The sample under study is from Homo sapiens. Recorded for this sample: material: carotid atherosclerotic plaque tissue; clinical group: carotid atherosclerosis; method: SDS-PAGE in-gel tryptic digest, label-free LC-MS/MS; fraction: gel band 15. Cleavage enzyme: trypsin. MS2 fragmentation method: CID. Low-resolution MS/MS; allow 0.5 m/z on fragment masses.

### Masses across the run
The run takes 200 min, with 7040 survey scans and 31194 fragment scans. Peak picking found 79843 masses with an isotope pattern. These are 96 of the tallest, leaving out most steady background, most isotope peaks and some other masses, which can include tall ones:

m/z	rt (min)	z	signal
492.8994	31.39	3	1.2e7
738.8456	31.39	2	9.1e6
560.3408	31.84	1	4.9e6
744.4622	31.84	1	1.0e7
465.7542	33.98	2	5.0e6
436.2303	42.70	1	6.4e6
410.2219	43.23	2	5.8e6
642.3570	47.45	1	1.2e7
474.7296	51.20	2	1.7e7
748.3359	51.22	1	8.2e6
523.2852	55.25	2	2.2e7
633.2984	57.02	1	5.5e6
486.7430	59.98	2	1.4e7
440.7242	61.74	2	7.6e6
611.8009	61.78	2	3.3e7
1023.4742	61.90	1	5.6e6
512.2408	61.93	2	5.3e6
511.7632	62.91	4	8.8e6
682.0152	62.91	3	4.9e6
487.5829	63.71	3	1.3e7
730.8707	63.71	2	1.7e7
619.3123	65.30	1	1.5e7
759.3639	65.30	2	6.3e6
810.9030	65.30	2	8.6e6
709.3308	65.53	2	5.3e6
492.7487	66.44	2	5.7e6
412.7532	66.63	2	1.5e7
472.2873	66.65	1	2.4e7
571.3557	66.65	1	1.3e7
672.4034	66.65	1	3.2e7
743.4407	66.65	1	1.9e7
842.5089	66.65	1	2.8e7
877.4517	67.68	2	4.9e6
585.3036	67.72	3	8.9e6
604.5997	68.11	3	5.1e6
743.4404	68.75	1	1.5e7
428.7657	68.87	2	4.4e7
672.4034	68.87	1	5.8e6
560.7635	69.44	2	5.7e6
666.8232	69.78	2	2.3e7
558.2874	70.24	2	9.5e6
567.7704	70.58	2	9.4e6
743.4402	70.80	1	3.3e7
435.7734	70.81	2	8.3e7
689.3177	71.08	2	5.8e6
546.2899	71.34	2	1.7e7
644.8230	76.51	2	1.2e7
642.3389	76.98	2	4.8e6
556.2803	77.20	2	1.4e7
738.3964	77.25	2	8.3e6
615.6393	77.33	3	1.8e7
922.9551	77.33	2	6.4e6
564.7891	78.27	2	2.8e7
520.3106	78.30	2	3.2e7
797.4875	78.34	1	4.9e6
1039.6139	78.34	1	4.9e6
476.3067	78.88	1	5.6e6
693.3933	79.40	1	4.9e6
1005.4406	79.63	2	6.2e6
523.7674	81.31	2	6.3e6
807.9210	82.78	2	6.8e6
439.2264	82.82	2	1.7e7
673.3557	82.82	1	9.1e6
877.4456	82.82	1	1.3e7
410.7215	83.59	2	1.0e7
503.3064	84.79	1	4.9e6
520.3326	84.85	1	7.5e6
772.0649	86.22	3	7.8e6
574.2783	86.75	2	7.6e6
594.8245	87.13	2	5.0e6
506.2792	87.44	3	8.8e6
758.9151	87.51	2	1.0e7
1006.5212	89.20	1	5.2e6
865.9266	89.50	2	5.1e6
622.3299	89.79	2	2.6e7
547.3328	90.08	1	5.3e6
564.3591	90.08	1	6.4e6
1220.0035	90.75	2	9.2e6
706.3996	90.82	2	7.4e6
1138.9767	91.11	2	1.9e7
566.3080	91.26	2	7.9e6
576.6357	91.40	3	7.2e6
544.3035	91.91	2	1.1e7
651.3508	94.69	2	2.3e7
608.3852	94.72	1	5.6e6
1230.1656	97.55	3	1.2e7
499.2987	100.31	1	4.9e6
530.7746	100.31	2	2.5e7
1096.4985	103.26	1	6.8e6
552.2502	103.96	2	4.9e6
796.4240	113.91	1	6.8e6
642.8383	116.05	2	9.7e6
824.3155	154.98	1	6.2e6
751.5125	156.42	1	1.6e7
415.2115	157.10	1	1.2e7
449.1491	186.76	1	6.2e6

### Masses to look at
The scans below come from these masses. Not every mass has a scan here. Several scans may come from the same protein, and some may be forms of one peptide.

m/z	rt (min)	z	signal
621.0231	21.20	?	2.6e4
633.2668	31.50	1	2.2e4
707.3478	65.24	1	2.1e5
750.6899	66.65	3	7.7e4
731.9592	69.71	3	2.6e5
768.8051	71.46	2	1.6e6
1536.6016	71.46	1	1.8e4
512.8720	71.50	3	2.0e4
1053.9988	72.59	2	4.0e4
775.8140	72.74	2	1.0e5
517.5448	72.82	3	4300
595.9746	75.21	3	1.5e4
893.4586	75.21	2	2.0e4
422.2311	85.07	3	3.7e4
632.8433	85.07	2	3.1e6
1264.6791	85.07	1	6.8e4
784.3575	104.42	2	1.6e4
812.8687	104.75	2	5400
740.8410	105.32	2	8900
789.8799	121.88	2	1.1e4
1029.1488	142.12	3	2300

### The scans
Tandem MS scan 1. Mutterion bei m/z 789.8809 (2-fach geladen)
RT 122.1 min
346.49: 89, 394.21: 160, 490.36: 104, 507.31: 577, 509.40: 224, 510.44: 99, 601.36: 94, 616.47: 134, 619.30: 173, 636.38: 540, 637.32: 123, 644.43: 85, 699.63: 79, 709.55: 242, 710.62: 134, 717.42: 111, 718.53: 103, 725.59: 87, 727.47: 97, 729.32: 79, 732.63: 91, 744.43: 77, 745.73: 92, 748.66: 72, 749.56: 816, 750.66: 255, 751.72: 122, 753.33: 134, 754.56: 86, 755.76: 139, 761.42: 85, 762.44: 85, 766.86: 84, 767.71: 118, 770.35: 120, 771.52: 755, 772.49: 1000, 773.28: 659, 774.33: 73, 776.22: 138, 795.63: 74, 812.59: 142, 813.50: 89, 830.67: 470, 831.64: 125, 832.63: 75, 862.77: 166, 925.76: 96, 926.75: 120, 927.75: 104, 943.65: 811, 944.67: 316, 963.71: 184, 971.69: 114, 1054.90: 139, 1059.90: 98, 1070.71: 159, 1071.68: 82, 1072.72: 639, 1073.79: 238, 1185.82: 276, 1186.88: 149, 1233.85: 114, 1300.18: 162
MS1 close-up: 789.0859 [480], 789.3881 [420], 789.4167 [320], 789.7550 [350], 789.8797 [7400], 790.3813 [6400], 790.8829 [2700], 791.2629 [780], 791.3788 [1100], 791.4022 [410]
Annotation: y3 = 394.21 | y4 = 507.31 | y5 = 636.38 | y6 = 749.56 | y7 = 862.77 | y8 = 963.71 | b5 = 616.47 | b6 = 717.42 | b7 = 830.67 | b8 = 943.65 | b9 = 1072.72 | b10 = 1185.82 | y4-NH3 = 490.36 | b6-H2O = 699.63 | b7-H2O = 812.59 | b8-H2O = 925.76 | y5 13C = 637.32 | y6 13C = 750.66 | b7-H2O 13C = 813.50 | b7 13C = 831.64 | b8 13C = 944.67 | b9 13C = 1073.79 | b10 13C = 1186.88
Possible identities: {"QMLDQTLLELNNM(ox)": "99%"}
Source protein: Isoform 3 of Tropomyosin alpha-1 chain (TPM1, P09493-3) (or a close relative)

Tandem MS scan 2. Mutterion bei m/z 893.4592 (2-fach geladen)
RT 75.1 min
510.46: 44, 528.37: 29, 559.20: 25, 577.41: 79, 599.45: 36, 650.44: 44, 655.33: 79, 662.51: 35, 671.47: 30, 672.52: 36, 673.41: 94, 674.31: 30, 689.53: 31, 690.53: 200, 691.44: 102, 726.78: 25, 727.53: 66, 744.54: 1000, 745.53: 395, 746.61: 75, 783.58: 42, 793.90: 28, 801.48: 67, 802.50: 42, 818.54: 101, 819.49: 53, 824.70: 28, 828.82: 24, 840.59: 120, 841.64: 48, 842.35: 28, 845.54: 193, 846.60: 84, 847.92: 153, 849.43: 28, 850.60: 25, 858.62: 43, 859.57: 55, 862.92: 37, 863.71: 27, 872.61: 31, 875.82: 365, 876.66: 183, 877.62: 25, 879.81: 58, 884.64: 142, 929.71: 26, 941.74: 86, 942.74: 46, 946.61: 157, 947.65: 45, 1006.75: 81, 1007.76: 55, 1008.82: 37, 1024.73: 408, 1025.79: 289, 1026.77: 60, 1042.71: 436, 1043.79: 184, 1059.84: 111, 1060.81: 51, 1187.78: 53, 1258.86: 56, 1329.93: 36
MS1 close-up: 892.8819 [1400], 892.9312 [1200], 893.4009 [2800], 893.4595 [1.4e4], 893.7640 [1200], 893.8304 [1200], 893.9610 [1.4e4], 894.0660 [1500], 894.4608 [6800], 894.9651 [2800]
Annotation: y7 = 744.54 | y8 = 845.54 | y9 = 946.61 | y10 = 1059.84 | y11 = 1187.78 | y12 = 1258.86 | y13 = 1329.93 | b5 = 528.37 | b6 = 599.45 | b7 = 727.53 | b8 = 840.59 | b9 = 941.74 | b10 = 1042.71 | b5-H2O = 510.46 | b10-H2O = 1024.73 | precursor-H2O^2+ = 884.64 | y7 13C = 745.53 | b8 13C = 841.64 | y8 13C = 846.60 | b9 13C = 942.74 | y9 13C = 947.65 | b10-H2O 13C = 1025.79 | b10 13C = 1043.79 | y10 13C = 1060.81
Possible identities: {"SQQIAAQLTTPPSSNSR": "90%"}
Source protein: Synaptopodin (SYNPO, Q8N3V7)

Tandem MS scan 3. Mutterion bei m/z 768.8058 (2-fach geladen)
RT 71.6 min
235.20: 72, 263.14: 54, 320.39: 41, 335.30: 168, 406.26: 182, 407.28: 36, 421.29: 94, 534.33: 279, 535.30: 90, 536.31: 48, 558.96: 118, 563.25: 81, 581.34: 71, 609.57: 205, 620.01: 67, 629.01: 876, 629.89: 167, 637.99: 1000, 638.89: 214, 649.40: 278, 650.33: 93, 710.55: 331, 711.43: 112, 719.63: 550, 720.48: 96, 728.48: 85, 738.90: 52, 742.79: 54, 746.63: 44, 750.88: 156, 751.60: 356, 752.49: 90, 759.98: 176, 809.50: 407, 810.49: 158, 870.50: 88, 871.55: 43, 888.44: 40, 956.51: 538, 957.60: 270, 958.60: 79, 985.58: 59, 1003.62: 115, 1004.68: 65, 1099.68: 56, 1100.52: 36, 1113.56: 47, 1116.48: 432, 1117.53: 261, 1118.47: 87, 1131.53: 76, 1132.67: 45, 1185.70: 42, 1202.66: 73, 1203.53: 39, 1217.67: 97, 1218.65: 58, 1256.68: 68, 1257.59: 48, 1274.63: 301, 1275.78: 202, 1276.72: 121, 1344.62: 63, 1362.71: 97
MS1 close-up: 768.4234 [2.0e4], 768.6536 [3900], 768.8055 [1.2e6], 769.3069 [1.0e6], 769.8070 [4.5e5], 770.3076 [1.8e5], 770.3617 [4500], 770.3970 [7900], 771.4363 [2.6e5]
Annotation: y2 = 335.30 | y3 = 406.26 | y4 = 534.33 | y5 = 649.40 | y6 = 809.50 | y7 = 956.51 | y8 = 1116.48 | y8^2+ = 558.96 | y9 = 1217.67 | y9^2+ = 609.57 | y10 = 1274.63 | y10^2+ = 637.99 | y11^2+ = 719.63 | b2 = 263.14 | b3 = 320.39 | b4 = 421.29 | b5 = 581.34 | b6 = 728.48 | b7 = 888.44 | b8 = 1003.62 | b9 = 1131.53 | b10 = 1202.66 | b11 = 1362.71 | y10-H2O = 1256.68 | y10-H2O^2+ = 629.01 | b5-H2O = 563.25 | b7-H2O = 870.50 | b8-H2O = 985.58 | b9-H2O = 1113.56 | b10-NH3 = 1185.70 | b11-H2O = 1344.62 | a2 = 235.20 | y11-H2O^2+ or b6-H2O = 710.55 | precursor-H2O^2+ = 759.98 | y3 13C = 407.28 | y4 13C = 535.30 | y5 13C = 650.33 | y6 13C = 810.49 | b7-H2O 13C = 871.55 | y7 13C = 957.60 | b8 13C = 1004.68 | y8 13C = 1117.53 | b9 13C = 1132.67 | b10 13C = 1203.53 | y9 13C = 1218.65 | y10 13C = 1275.78
Possible identities: {"VYGTC(cam)FC(cam)DQAC(cam)R": "99%"}
Source protein: Somatomedin-B and thrombospondin type-1 domain-containing protein (SBSPON, Q8IVN8)

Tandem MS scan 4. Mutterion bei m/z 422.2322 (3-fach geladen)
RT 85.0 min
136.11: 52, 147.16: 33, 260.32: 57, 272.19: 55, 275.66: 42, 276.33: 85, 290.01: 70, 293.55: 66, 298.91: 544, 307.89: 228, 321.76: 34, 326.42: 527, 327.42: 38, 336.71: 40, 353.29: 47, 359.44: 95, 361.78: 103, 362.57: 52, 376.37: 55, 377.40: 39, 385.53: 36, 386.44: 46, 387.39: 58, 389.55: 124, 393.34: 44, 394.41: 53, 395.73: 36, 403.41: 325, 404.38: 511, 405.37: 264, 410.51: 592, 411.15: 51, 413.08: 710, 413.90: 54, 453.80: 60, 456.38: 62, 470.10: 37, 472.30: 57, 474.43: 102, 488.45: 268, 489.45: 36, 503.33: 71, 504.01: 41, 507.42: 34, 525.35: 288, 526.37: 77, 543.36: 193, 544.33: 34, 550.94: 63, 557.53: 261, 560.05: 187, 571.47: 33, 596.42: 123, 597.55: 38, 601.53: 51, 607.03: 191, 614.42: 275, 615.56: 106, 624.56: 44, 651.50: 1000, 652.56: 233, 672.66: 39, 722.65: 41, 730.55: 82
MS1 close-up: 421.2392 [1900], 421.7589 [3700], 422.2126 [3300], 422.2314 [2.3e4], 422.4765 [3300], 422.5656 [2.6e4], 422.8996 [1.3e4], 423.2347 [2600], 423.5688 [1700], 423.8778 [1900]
Annotation: y1 = 147.16 | y2 = 260.32 | y3 = 359.44 | y4 = 488.45 | y5 = 651.50 | y5^2+ = 326.42 | y6 = 722.65 | y6^2+ = 361.78 | b4 = 456.38 | b5 = 543.36 | b6 = 614.42 | b6^2+ = 307.89 | b7^2+ = 389.55 | b8^2+ = 453.80 | b9^2+ = 503.33 | b5-H2O = 525.35 | b6-H2O = 596.42 | b6-H2O^2+ = 298.91 | b10^2+ or y10-H2O^2+ = 560.05 | imm(Y) = 136.11 | y4 13C = 489.45 | b5 13C = 544.33 | b6-H2O 13C = 597.55 | b6 13C = 615.56 | y5 13C = 652.56
Possible identities: {"QVVESAYEVIK": "99%"}
Source protein: L-lactate dehydrogenase A chain (LDHA, P00338)

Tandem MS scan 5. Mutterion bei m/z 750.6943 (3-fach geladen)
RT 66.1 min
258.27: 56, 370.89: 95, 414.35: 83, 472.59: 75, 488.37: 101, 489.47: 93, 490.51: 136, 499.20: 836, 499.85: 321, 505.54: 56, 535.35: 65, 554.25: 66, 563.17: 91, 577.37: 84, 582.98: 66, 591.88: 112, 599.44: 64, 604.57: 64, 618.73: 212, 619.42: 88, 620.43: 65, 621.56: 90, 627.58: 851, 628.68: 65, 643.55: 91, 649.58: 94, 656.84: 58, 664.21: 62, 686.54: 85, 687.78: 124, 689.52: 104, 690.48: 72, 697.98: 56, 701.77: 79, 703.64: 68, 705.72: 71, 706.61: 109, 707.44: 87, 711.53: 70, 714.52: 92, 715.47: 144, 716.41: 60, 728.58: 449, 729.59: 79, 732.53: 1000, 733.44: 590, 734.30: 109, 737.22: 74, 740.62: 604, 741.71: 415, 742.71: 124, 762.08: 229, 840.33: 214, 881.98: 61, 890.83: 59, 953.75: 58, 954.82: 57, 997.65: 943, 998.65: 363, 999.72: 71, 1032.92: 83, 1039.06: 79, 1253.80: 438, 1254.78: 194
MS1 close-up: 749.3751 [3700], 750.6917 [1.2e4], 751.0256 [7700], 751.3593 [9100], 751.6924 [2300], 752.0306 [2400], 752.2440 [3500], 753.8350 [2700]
Annotation: y5 = 643.55 | y6 = 740.62 | y6^2+ = 370.89 | y8 = 997.65 | y12^2+ = 649.58 | y14^2+ = 762.08 | y16^2+ = 890.83 | b5 = 599.44 | b6 = 728.58 | b8 = 953.75 | b12 = 1253.80 | b12^2+ = 627.58 | b6-NH3 = 711.53 | b12-H2O^2+ = 618.73 | y11^2+ or b11^2+ = 591.88 | b6 13C = 729.59 | y8 13C = 998.65 | b12 13C = 1254.78
Possible identities: {"RSVQQEPQN(deam)GGAPC(cam)PPLEER": "90%"}
Source protein: Somatomedin-B and thrombospondin type-1 domain-containing protein (SBSPON, Q8IVN8)

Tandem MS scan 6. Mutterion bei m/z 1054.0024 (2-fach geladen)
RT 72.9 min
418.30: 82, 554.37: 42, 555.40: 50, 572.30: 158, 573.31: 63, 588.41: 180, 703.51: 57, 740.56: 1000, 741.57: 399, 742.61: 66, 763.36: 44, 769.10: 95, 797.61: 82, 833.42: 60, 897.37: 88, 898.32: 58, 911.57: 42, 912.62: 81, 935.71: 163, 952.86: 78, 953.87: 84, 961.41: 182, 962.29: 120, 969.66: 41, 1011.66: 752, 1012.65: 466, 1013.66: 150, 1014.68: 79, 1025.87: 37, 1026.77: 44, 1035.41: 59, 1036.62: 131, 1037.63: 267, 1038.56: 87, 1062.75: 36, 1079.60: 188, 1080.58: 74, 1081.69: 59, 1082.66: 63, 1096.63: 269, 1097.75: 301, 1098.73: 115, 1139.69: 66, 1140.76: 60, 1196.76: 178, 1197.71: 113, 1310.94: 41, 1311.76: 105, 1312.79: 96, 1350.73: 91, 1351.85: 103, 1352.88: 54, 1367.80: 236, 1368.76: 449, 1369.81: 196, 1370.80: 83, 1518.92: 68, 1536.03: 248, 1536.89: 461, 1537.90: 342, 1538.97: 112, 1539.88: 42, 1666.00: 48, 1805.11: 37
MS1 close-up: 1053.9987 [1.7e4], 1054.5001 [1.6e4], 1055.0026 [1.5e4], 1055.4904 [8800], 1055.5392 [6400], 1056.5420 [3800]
Annotation: y6 = 740.56 | y8 = 1011.66 | y9 = 1082.66 | y10 = 1139.69 | y11 = 1196.76 | y14 = 1536.03 | y16^2+ = 897.37 | y17^2+ = 961.41 | b5 = 572.30 | b7 = 797.61 | b8 = 911.57 | b11 = 1096.63 | b13 = 1367.80 | y14-NH3 = 1518.92 | b5-H2O = 554.37 | b5-NH3 = 555.40 | b11-NH3 = 1079.60 | b13-NH3 = 1350.73 | b5 13C = 573.31 | y6 13C = 741.57 | y8 13C = 1012.65 | b11-NH3 13C = 1080.58 | y10 13C = 1140.76 | y11 13C = 1197.71
Possible identities: {"SVQQEPQNGGAPC(pam)PPLEER": "75%"}
Source protein: Somatomedin-B and thrombospondin type-1 domain-containing protein (SBSPON, Q8IVN8), if the peptide is right

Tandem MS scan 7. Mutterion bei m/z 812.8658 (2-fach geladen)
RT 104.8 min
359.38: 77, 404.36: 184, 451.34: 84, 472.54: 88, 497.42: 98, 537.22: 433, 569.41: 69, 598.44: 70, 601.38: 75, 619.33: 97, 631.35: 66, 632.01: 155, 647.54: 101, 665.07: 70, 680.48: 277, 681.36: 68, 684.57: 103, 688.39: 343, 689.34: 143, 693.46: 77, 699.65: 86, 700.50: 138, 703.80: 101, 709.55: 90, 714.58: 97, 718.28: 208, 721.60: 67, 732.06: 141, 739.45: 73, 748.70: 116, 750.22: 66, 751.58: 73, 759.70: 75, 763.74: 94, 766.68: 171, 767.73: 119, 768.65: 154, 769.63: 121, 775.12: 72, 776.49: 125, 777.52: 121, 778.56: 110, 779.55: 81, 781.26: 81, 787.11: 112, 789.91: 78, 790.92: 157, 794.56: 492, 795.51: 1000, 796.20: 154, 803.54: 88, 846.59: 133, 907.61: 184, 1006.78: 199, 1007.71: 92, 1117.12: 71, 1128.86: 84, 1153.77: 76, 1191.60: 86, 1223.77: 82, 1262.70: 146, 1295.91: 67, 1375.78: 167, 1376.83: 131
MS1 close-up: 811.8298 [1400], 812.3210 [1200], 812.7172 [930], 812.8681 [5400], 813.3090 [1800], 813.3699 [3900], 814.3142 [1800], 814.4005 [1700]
Annotation: y9 = 907.61 | y10 = 1006.78 | y11 = 1153.77 | b3 = 359.38 | b4 = 472.54 | b5 = 619.33 | b6 = 718.28 | b7 = 846.59 | b10 = 1191.60 | b11 = 1262.70 | b12 = 1375.78 | b5-H2O = 601.38 | b6-H2O = 700.50 | y10 13C = 1007.71 | b12 13C = 1376.83
Possible identities: {"DQDLFVQNC(cam)AALSSG": "99%"}
Source protein: Microfibril-associated glycoprotein 4 (MFAP4, P55083)

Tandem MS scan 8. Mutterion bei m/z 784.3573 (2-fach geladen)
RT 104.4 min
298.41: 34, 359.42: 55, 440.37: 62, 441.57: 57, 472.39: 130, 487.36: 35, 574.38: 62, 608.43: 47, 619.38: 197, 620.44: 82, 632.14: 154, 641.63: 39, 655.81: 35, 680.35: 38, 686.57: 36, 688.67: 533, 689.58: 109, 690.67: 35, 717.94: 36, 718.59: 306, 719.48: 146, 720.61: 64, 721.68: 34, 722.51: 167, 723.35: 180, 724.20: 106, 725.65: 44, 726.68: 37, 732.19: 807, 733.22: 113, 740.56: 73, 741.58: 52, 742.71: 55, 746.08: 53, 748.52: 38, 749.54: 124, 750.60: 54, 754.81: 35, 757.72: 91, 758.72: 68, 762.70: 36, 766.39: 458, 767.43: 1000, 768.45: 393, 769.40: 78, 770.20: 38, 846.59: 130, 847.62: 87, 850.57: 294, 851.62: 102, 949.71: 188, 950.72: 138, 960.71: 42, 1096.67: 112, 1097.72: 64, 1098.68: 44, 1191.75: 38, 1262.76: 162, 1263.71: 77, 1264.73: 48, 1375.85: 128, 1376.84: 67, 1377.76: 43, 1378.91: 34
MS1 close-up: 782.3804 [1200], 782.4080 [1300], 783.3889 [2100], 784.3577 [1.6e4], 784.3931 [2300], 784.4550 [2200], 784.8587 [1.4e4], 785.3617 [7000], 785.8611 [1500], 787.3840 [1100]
Against scan 7, this peptide measures about 57.02 Da lighter. The peaks in common include scan 7's b4, b5, b6, b7, b11 and b12. Shifted by that mass: that scan's y9 to 850.57 (y8 here), y10 to 949.71 (y9 here), y11 to 1096.67 (y10 here).
Annotation: y6 = 608.43 | y7 = 722.51 | y8 = 850.57 | y9 = 949.71 | y10 = 1096.67 | b4 = 472.39 | b5 = 619.38 | b6 = 718.59 | b7 = 846.59 | b8 = 960.71 | b11 = 1262.76 | b12 = 1375.85 | b5 13C = 620.44 | b6 13C = 719.48 | b7 13C = 847.62 | y8 13C = 851.62 | y9 13C = 950.72 | y10 13C = 1097.72 | b11 13C = 1263.71 | b12 13C = 1376.84
Possible identities: {"DQDLFVQNC(cam)AALSS": "99%"}
Source protein: Microfibril-associated glycoprotein 4 (MFAP4, P55083)

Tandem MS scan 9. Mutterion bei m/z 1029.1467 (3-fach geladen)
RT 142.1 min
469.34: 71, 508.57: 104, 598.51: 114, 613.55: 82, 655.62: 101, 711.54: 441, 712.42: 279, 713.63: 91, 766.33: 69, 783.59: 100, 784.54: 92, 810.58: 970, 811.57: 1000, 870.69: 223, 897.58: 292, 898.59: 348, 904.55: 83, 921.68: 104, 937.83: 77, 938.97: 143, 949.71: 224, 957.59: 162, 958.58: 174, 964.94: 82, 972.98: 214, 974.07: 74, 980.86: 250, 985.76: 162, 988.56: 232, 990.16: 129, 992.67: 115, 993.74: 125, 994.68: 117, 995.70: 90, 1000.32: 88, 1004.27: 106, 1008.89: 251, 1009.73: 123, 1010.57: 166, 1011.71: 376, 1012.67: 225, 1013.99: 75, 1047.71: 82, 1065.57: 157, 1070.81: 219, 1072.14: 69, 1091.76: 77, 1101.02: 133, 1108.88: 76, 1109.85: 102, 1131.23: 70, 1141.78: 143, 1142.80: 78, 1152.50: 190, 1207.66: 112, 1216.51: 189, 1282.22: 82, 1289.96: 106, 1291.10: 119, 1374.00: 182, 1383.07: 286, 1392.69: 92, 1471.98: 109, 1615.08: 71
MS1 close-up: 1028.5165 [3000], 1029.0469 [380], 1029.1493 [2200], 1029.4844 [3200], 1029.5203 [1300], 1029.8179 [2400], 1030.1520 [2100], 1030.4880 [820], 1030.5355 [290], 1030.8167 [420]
Annotation: y3 = 508.57 | y4 = 655.62 | y6 = 783.59 | y7 = 870.69 | y8 = 957.59 | y9 = 1070.81 | y10 = 1141.78 | y14 = 1615.08 | b5 = 598.51 | b10^2+ = 613.55 | b12 = 1471.98 | b15^2+ = 937.83 | b17^2+ = 1008.89 | b19^2+ = 1108.88 | b20^2+ = 1152.50 | b22^2+ = 1216.51 | b23^2+ = 1289.96 | b24^2+ = 1383.07 | b24-H2O^2+ = 1374.00 | y10 13C = 1142.80
Possible identities: {"FSTFDRDQDLFVQNC(cam)AALSSGAFWFR": "90%"}
Source protein: Microfibril-associated glycoprotein 4 (MFAP4, P55083)

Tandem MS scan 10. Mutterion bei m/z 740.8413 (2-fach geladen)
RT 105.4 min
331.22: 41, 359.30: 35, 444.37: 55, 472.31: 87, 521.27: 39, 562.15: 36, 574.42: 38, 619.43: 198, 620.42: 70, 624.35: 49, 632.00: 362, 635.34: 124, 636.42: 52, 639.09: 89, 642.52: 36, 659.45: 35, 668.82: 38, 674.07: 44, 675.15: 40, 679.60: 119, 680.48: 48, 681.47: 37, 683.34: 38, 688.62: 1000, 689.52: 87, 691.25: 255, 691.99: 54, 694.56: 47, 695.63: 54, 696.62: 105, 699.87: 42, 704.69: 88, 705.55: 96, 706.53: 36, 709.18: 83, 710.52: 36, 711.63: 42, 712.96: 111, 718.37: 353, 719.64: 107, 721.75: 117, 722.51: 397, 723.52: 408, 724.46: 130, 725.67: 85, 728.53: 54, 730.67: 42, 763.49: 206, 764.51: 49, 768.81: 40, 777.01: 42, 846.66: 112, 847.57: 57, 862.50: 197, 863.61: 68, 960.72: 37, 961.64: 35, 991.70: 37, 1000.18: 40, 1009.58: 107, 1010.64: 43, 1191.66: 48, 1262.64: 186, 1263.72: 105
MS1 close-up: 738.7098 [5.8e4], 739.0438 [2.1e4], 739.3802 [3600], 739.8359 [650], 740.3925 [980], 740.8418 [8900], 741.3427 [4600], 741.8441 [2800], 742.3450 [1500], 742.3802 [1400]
Compared with scan 8, this peptide measures about 87.03 Da lighter. The peaks in common include that scan's b4, b5, b6 and b11. Moved by the same mass: scan 8's y6 to 521.27 (y5 here), y7 to 635.34 (y6 here), y8 to 763.49 (y7 here), y9 to 862.50 (y8 here), y10 to 1009.58 (y9 here).
Annotation: y5 = 521.27 | y6 = 635.34 | y7 = 763.49 | y8 = 862.50 | y9 = 1009.58 | b3 = 359.30 | b4 = 472.31 | b5 = 619.43 | b6 = 718.37 | b10 = 1191.66 | b11 = 1262.64 | a3 = 331.22 | a4 = 444.37 | b5 13C = 620.42 | y6 13C = 636.42 | y7 13C = 764.51 | y8 13C = 863.61 | y9 13C = 1010.64 | b11 13C = 1263.72
Possible identities: {"DQDLFVQNC(cam)AALS": "99%"}
Source protein: Microfibril-associated glycoprotein 4 (MFAP4, P55083)

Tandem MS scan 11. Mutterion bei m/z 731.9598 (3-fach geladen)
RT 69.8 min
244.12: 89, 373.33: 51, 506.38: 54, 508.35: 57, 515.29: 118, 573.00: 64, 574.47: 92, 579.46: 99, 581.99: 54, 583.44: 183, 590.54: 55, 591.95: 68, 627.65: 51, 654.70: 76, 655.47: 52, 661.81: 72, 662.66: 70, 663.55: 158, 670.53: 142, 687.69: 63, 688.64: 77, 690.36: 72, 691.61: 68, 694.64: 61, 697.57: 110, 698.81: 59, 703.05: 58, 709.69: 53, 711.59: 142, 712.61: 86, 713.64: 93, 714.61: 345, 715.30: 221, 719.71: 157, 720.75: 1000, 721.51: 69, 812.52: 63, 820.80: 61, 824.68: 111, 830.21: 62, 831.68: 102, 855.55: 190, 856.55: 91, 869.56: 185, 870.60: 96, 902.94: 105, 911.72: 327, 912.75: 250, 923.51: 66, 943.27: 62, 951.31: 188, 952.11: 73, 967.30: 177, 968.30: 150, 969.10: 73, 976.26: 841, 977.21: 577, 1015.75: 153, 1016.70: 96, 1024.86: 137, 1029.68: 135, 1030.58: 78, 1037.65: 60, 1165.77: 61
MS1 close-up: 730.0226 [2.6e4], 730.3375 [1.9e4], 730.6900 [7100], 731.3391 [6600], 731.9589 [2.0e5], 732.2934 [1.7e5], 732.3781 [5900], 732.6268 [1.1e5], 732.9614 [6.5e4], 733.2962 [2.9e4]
Annotation: y5 = 711.59 | y6 = 812.52 | y7 = 869.56 | y8 = 1029.68 | y9^2+ = 579.46 | y13^2+ = 831.68 | y14^2+ = 911.72 | y15^2+ = 976.26 | b2 = 244.12 | b3 = 373.33 | b7 = 923.51 | b8 = 1037.65 | b9 = 1165.77 | b9^2+ = 583.44 | b10^2+ = 663.55 | b15^2+ = 951.31 | b16^2+ = 1024.86 | y15-H2O^2+ = 967.30 | b9-H2O^2+ = 574.47 | b16-H2O^2+ = 1015.75 | b4-H2O or y8^2+ = 515.29 | y5 13C = 712.61 | y7 13C = 870.60 | y8 13C = 1030.58
Possible identities: {"DQEC(cam)DKFNQC(cam)GTC(pam)NEFK": "70%"}
Source protein: Cathepsin Z (CTSZ, Q9UBR2), if the peptide is right

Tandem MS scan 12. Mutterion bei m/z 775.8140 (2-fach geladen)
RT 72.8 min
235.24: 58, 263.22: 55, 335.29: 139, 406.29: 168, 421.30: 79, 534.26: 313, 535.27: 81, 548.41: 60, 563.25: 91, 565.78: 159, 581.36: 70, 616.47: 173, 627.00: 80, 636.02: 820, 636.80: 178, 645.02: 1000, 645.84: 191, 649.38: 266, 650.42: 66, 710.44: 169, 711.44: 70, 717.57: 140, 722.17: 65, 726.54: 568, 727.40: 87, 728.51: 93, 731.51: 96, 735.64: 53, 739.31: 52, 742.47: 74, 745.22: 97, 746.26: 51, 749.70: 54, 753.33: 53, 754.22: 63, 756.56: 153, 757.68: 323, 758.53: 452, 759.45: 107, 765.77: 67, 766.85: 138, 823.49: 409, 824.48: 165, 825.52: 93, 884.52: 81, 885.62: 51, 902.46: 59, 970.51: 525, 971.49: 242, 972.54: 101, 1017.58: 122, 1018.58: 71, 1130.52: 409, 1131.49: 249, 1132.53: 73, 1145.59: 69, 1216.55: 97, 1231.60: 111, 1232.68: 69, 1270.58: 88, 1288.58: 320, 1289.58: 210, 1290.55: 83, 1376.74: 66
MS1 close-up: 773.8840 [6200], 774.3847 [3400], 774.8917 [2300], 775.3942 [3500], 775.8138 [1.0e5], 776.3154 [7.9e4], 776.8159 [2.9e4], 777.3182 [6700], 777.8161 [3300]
Compared with scan 3, this peptide measures about 14.02 Da heavier. The peaks in common include scan 3's b2, b4, b5, b6, y2, y3, y4 and y5. Shifted by that mass: scan 3's b7 to 902.46, b8 to 1017.58, b9 to 1145.59, b10 to 1216.55, b11 to 1376.74.
Annotation: y2 = 335.29 | y3 = 406.29 | y4 = 534.26 | y5 = 649.38 | y6 = 823.49 | y7 = 970.51 | y8 = 1130.52 | y8^2+ = 565.78 | y9 = 1231.60 | y9^2+ = 616.47 | y10 = 1288.58 | y10^2+ = 645.02 | y11^2+ = 726.54 | b2 = 263.22 | b4 = 421.30 | b5 = 581.36 | b6 = 728.51 | b7 = 902.46 | b8 = 1017.58 | b9 = 1145.59 | b10 = 1216.55 | b11 = 1376.74 | y10-H2O = 1270.58 | y10-H2O^2+ = 636.02 | y11-H2O^2+ = 717.57 | b5-H2O = 563.25 | b6-H2O = 710.44 | b7-H2O = 884.52 | a2 = 235.24 | precursor-H2O^2+ = 766.85 | y4 13C = 535.27 | y5 13C = 650.42 | b6-H2O 13C = 711.44 | y6 13C = 824.48 | b7-H2O 13C = 885.62 | y7 13C = 971.49 | b8 13C = 1018.58 | y8 13C = 1131.49 | y9 13C = 1232.68 | y10 13C = 1289.58
Possible identities: {"VYGTC(cam)FC(pam)DQAC(cam)R": "90%"}
Source protein: Somatomedin-B and thrombospondin type-1 domain-containing protein (SBSPON, Q8IVN8)

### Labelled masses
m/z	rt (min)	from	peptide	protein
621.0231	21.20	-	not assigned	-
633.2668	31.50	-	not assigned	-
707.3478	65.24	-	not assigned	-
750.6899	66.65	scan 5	RSVQQEPQN(deam)GGAPC(cam)PPLEER	SBSPON
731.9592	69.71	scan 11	DQEC(cam)DKFNQC(cam)GTC(pam)NEFK (uncertain)	CTSZ, if the peptide is right
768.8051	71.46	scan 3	VYGTC(cam)FC(cam)DQAC(cam)R	SBSPON
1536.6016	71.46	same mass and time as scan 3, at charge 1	VYGTC(cam)FC(cam)DQAC(cam)R	SBSPON
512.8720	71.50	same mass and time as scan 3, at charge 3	VYGTC(cam)FC(cam)DQAC(cam)R	SBSPON
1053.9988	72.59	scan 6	SVQQEPQNGGAPC(pam)PPLEER (uncertain)	SBSPON, if the peptide is right
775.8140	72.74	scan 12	VYGTC(cam)FC(pam)DQAC(cam)R	SBSPON
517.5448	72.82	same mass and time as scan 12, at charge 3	VYGTC(cam)FC(pam)DQAC(cam)R	SBSPON
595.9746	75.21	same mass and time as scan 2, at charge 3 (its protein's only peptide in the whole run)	SQQIAAQLTTPPSSNSR	SYNPO (rests on one peptide)
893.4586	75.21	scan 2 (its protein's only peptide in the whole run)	SQQIAAQLTTPPSSNSR	SYNPO (rests on one peptide)
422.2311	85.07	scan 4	QVVESAYEVIK	LDHA
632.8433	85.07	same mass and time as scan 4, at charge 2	QVVESAYEVIK	LDHA
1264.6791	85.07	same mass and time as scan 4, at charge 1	QVVESAYEVIK	LDHA
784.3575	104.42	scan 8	DQDLFVQNC(cam)AALSS	MFAP4
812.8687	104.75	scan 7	DQDLFVQNC(cam)AALSSG	MFAP4
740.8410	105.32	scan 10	DQDLFVQNC(cam)AALS	MFAP4
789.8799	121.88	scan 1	QMLDQTLLELNNM(ox)	TPM1 (or a close relative)
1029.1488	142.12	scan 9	FSTFDRDQDLFVQNC(cam)AALSSGAFWFR	MFAP4

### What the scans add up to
- Scans 3, 5 and 12: 2 peptides of Somatomedin-B and thrombospondin type-1 domain-containing protein (SBSPON, Q8IVN8). These scans cover residues 46-57 and 99-118 of its 264 residues. Scan 6 may belong here too.
- Scans 7, 8, 9 and 10: 4 peptides of Microfibril-associated glycoprotein 4 (MFAP4, P55083). These scans cover residues 185-210 of its 255 residues.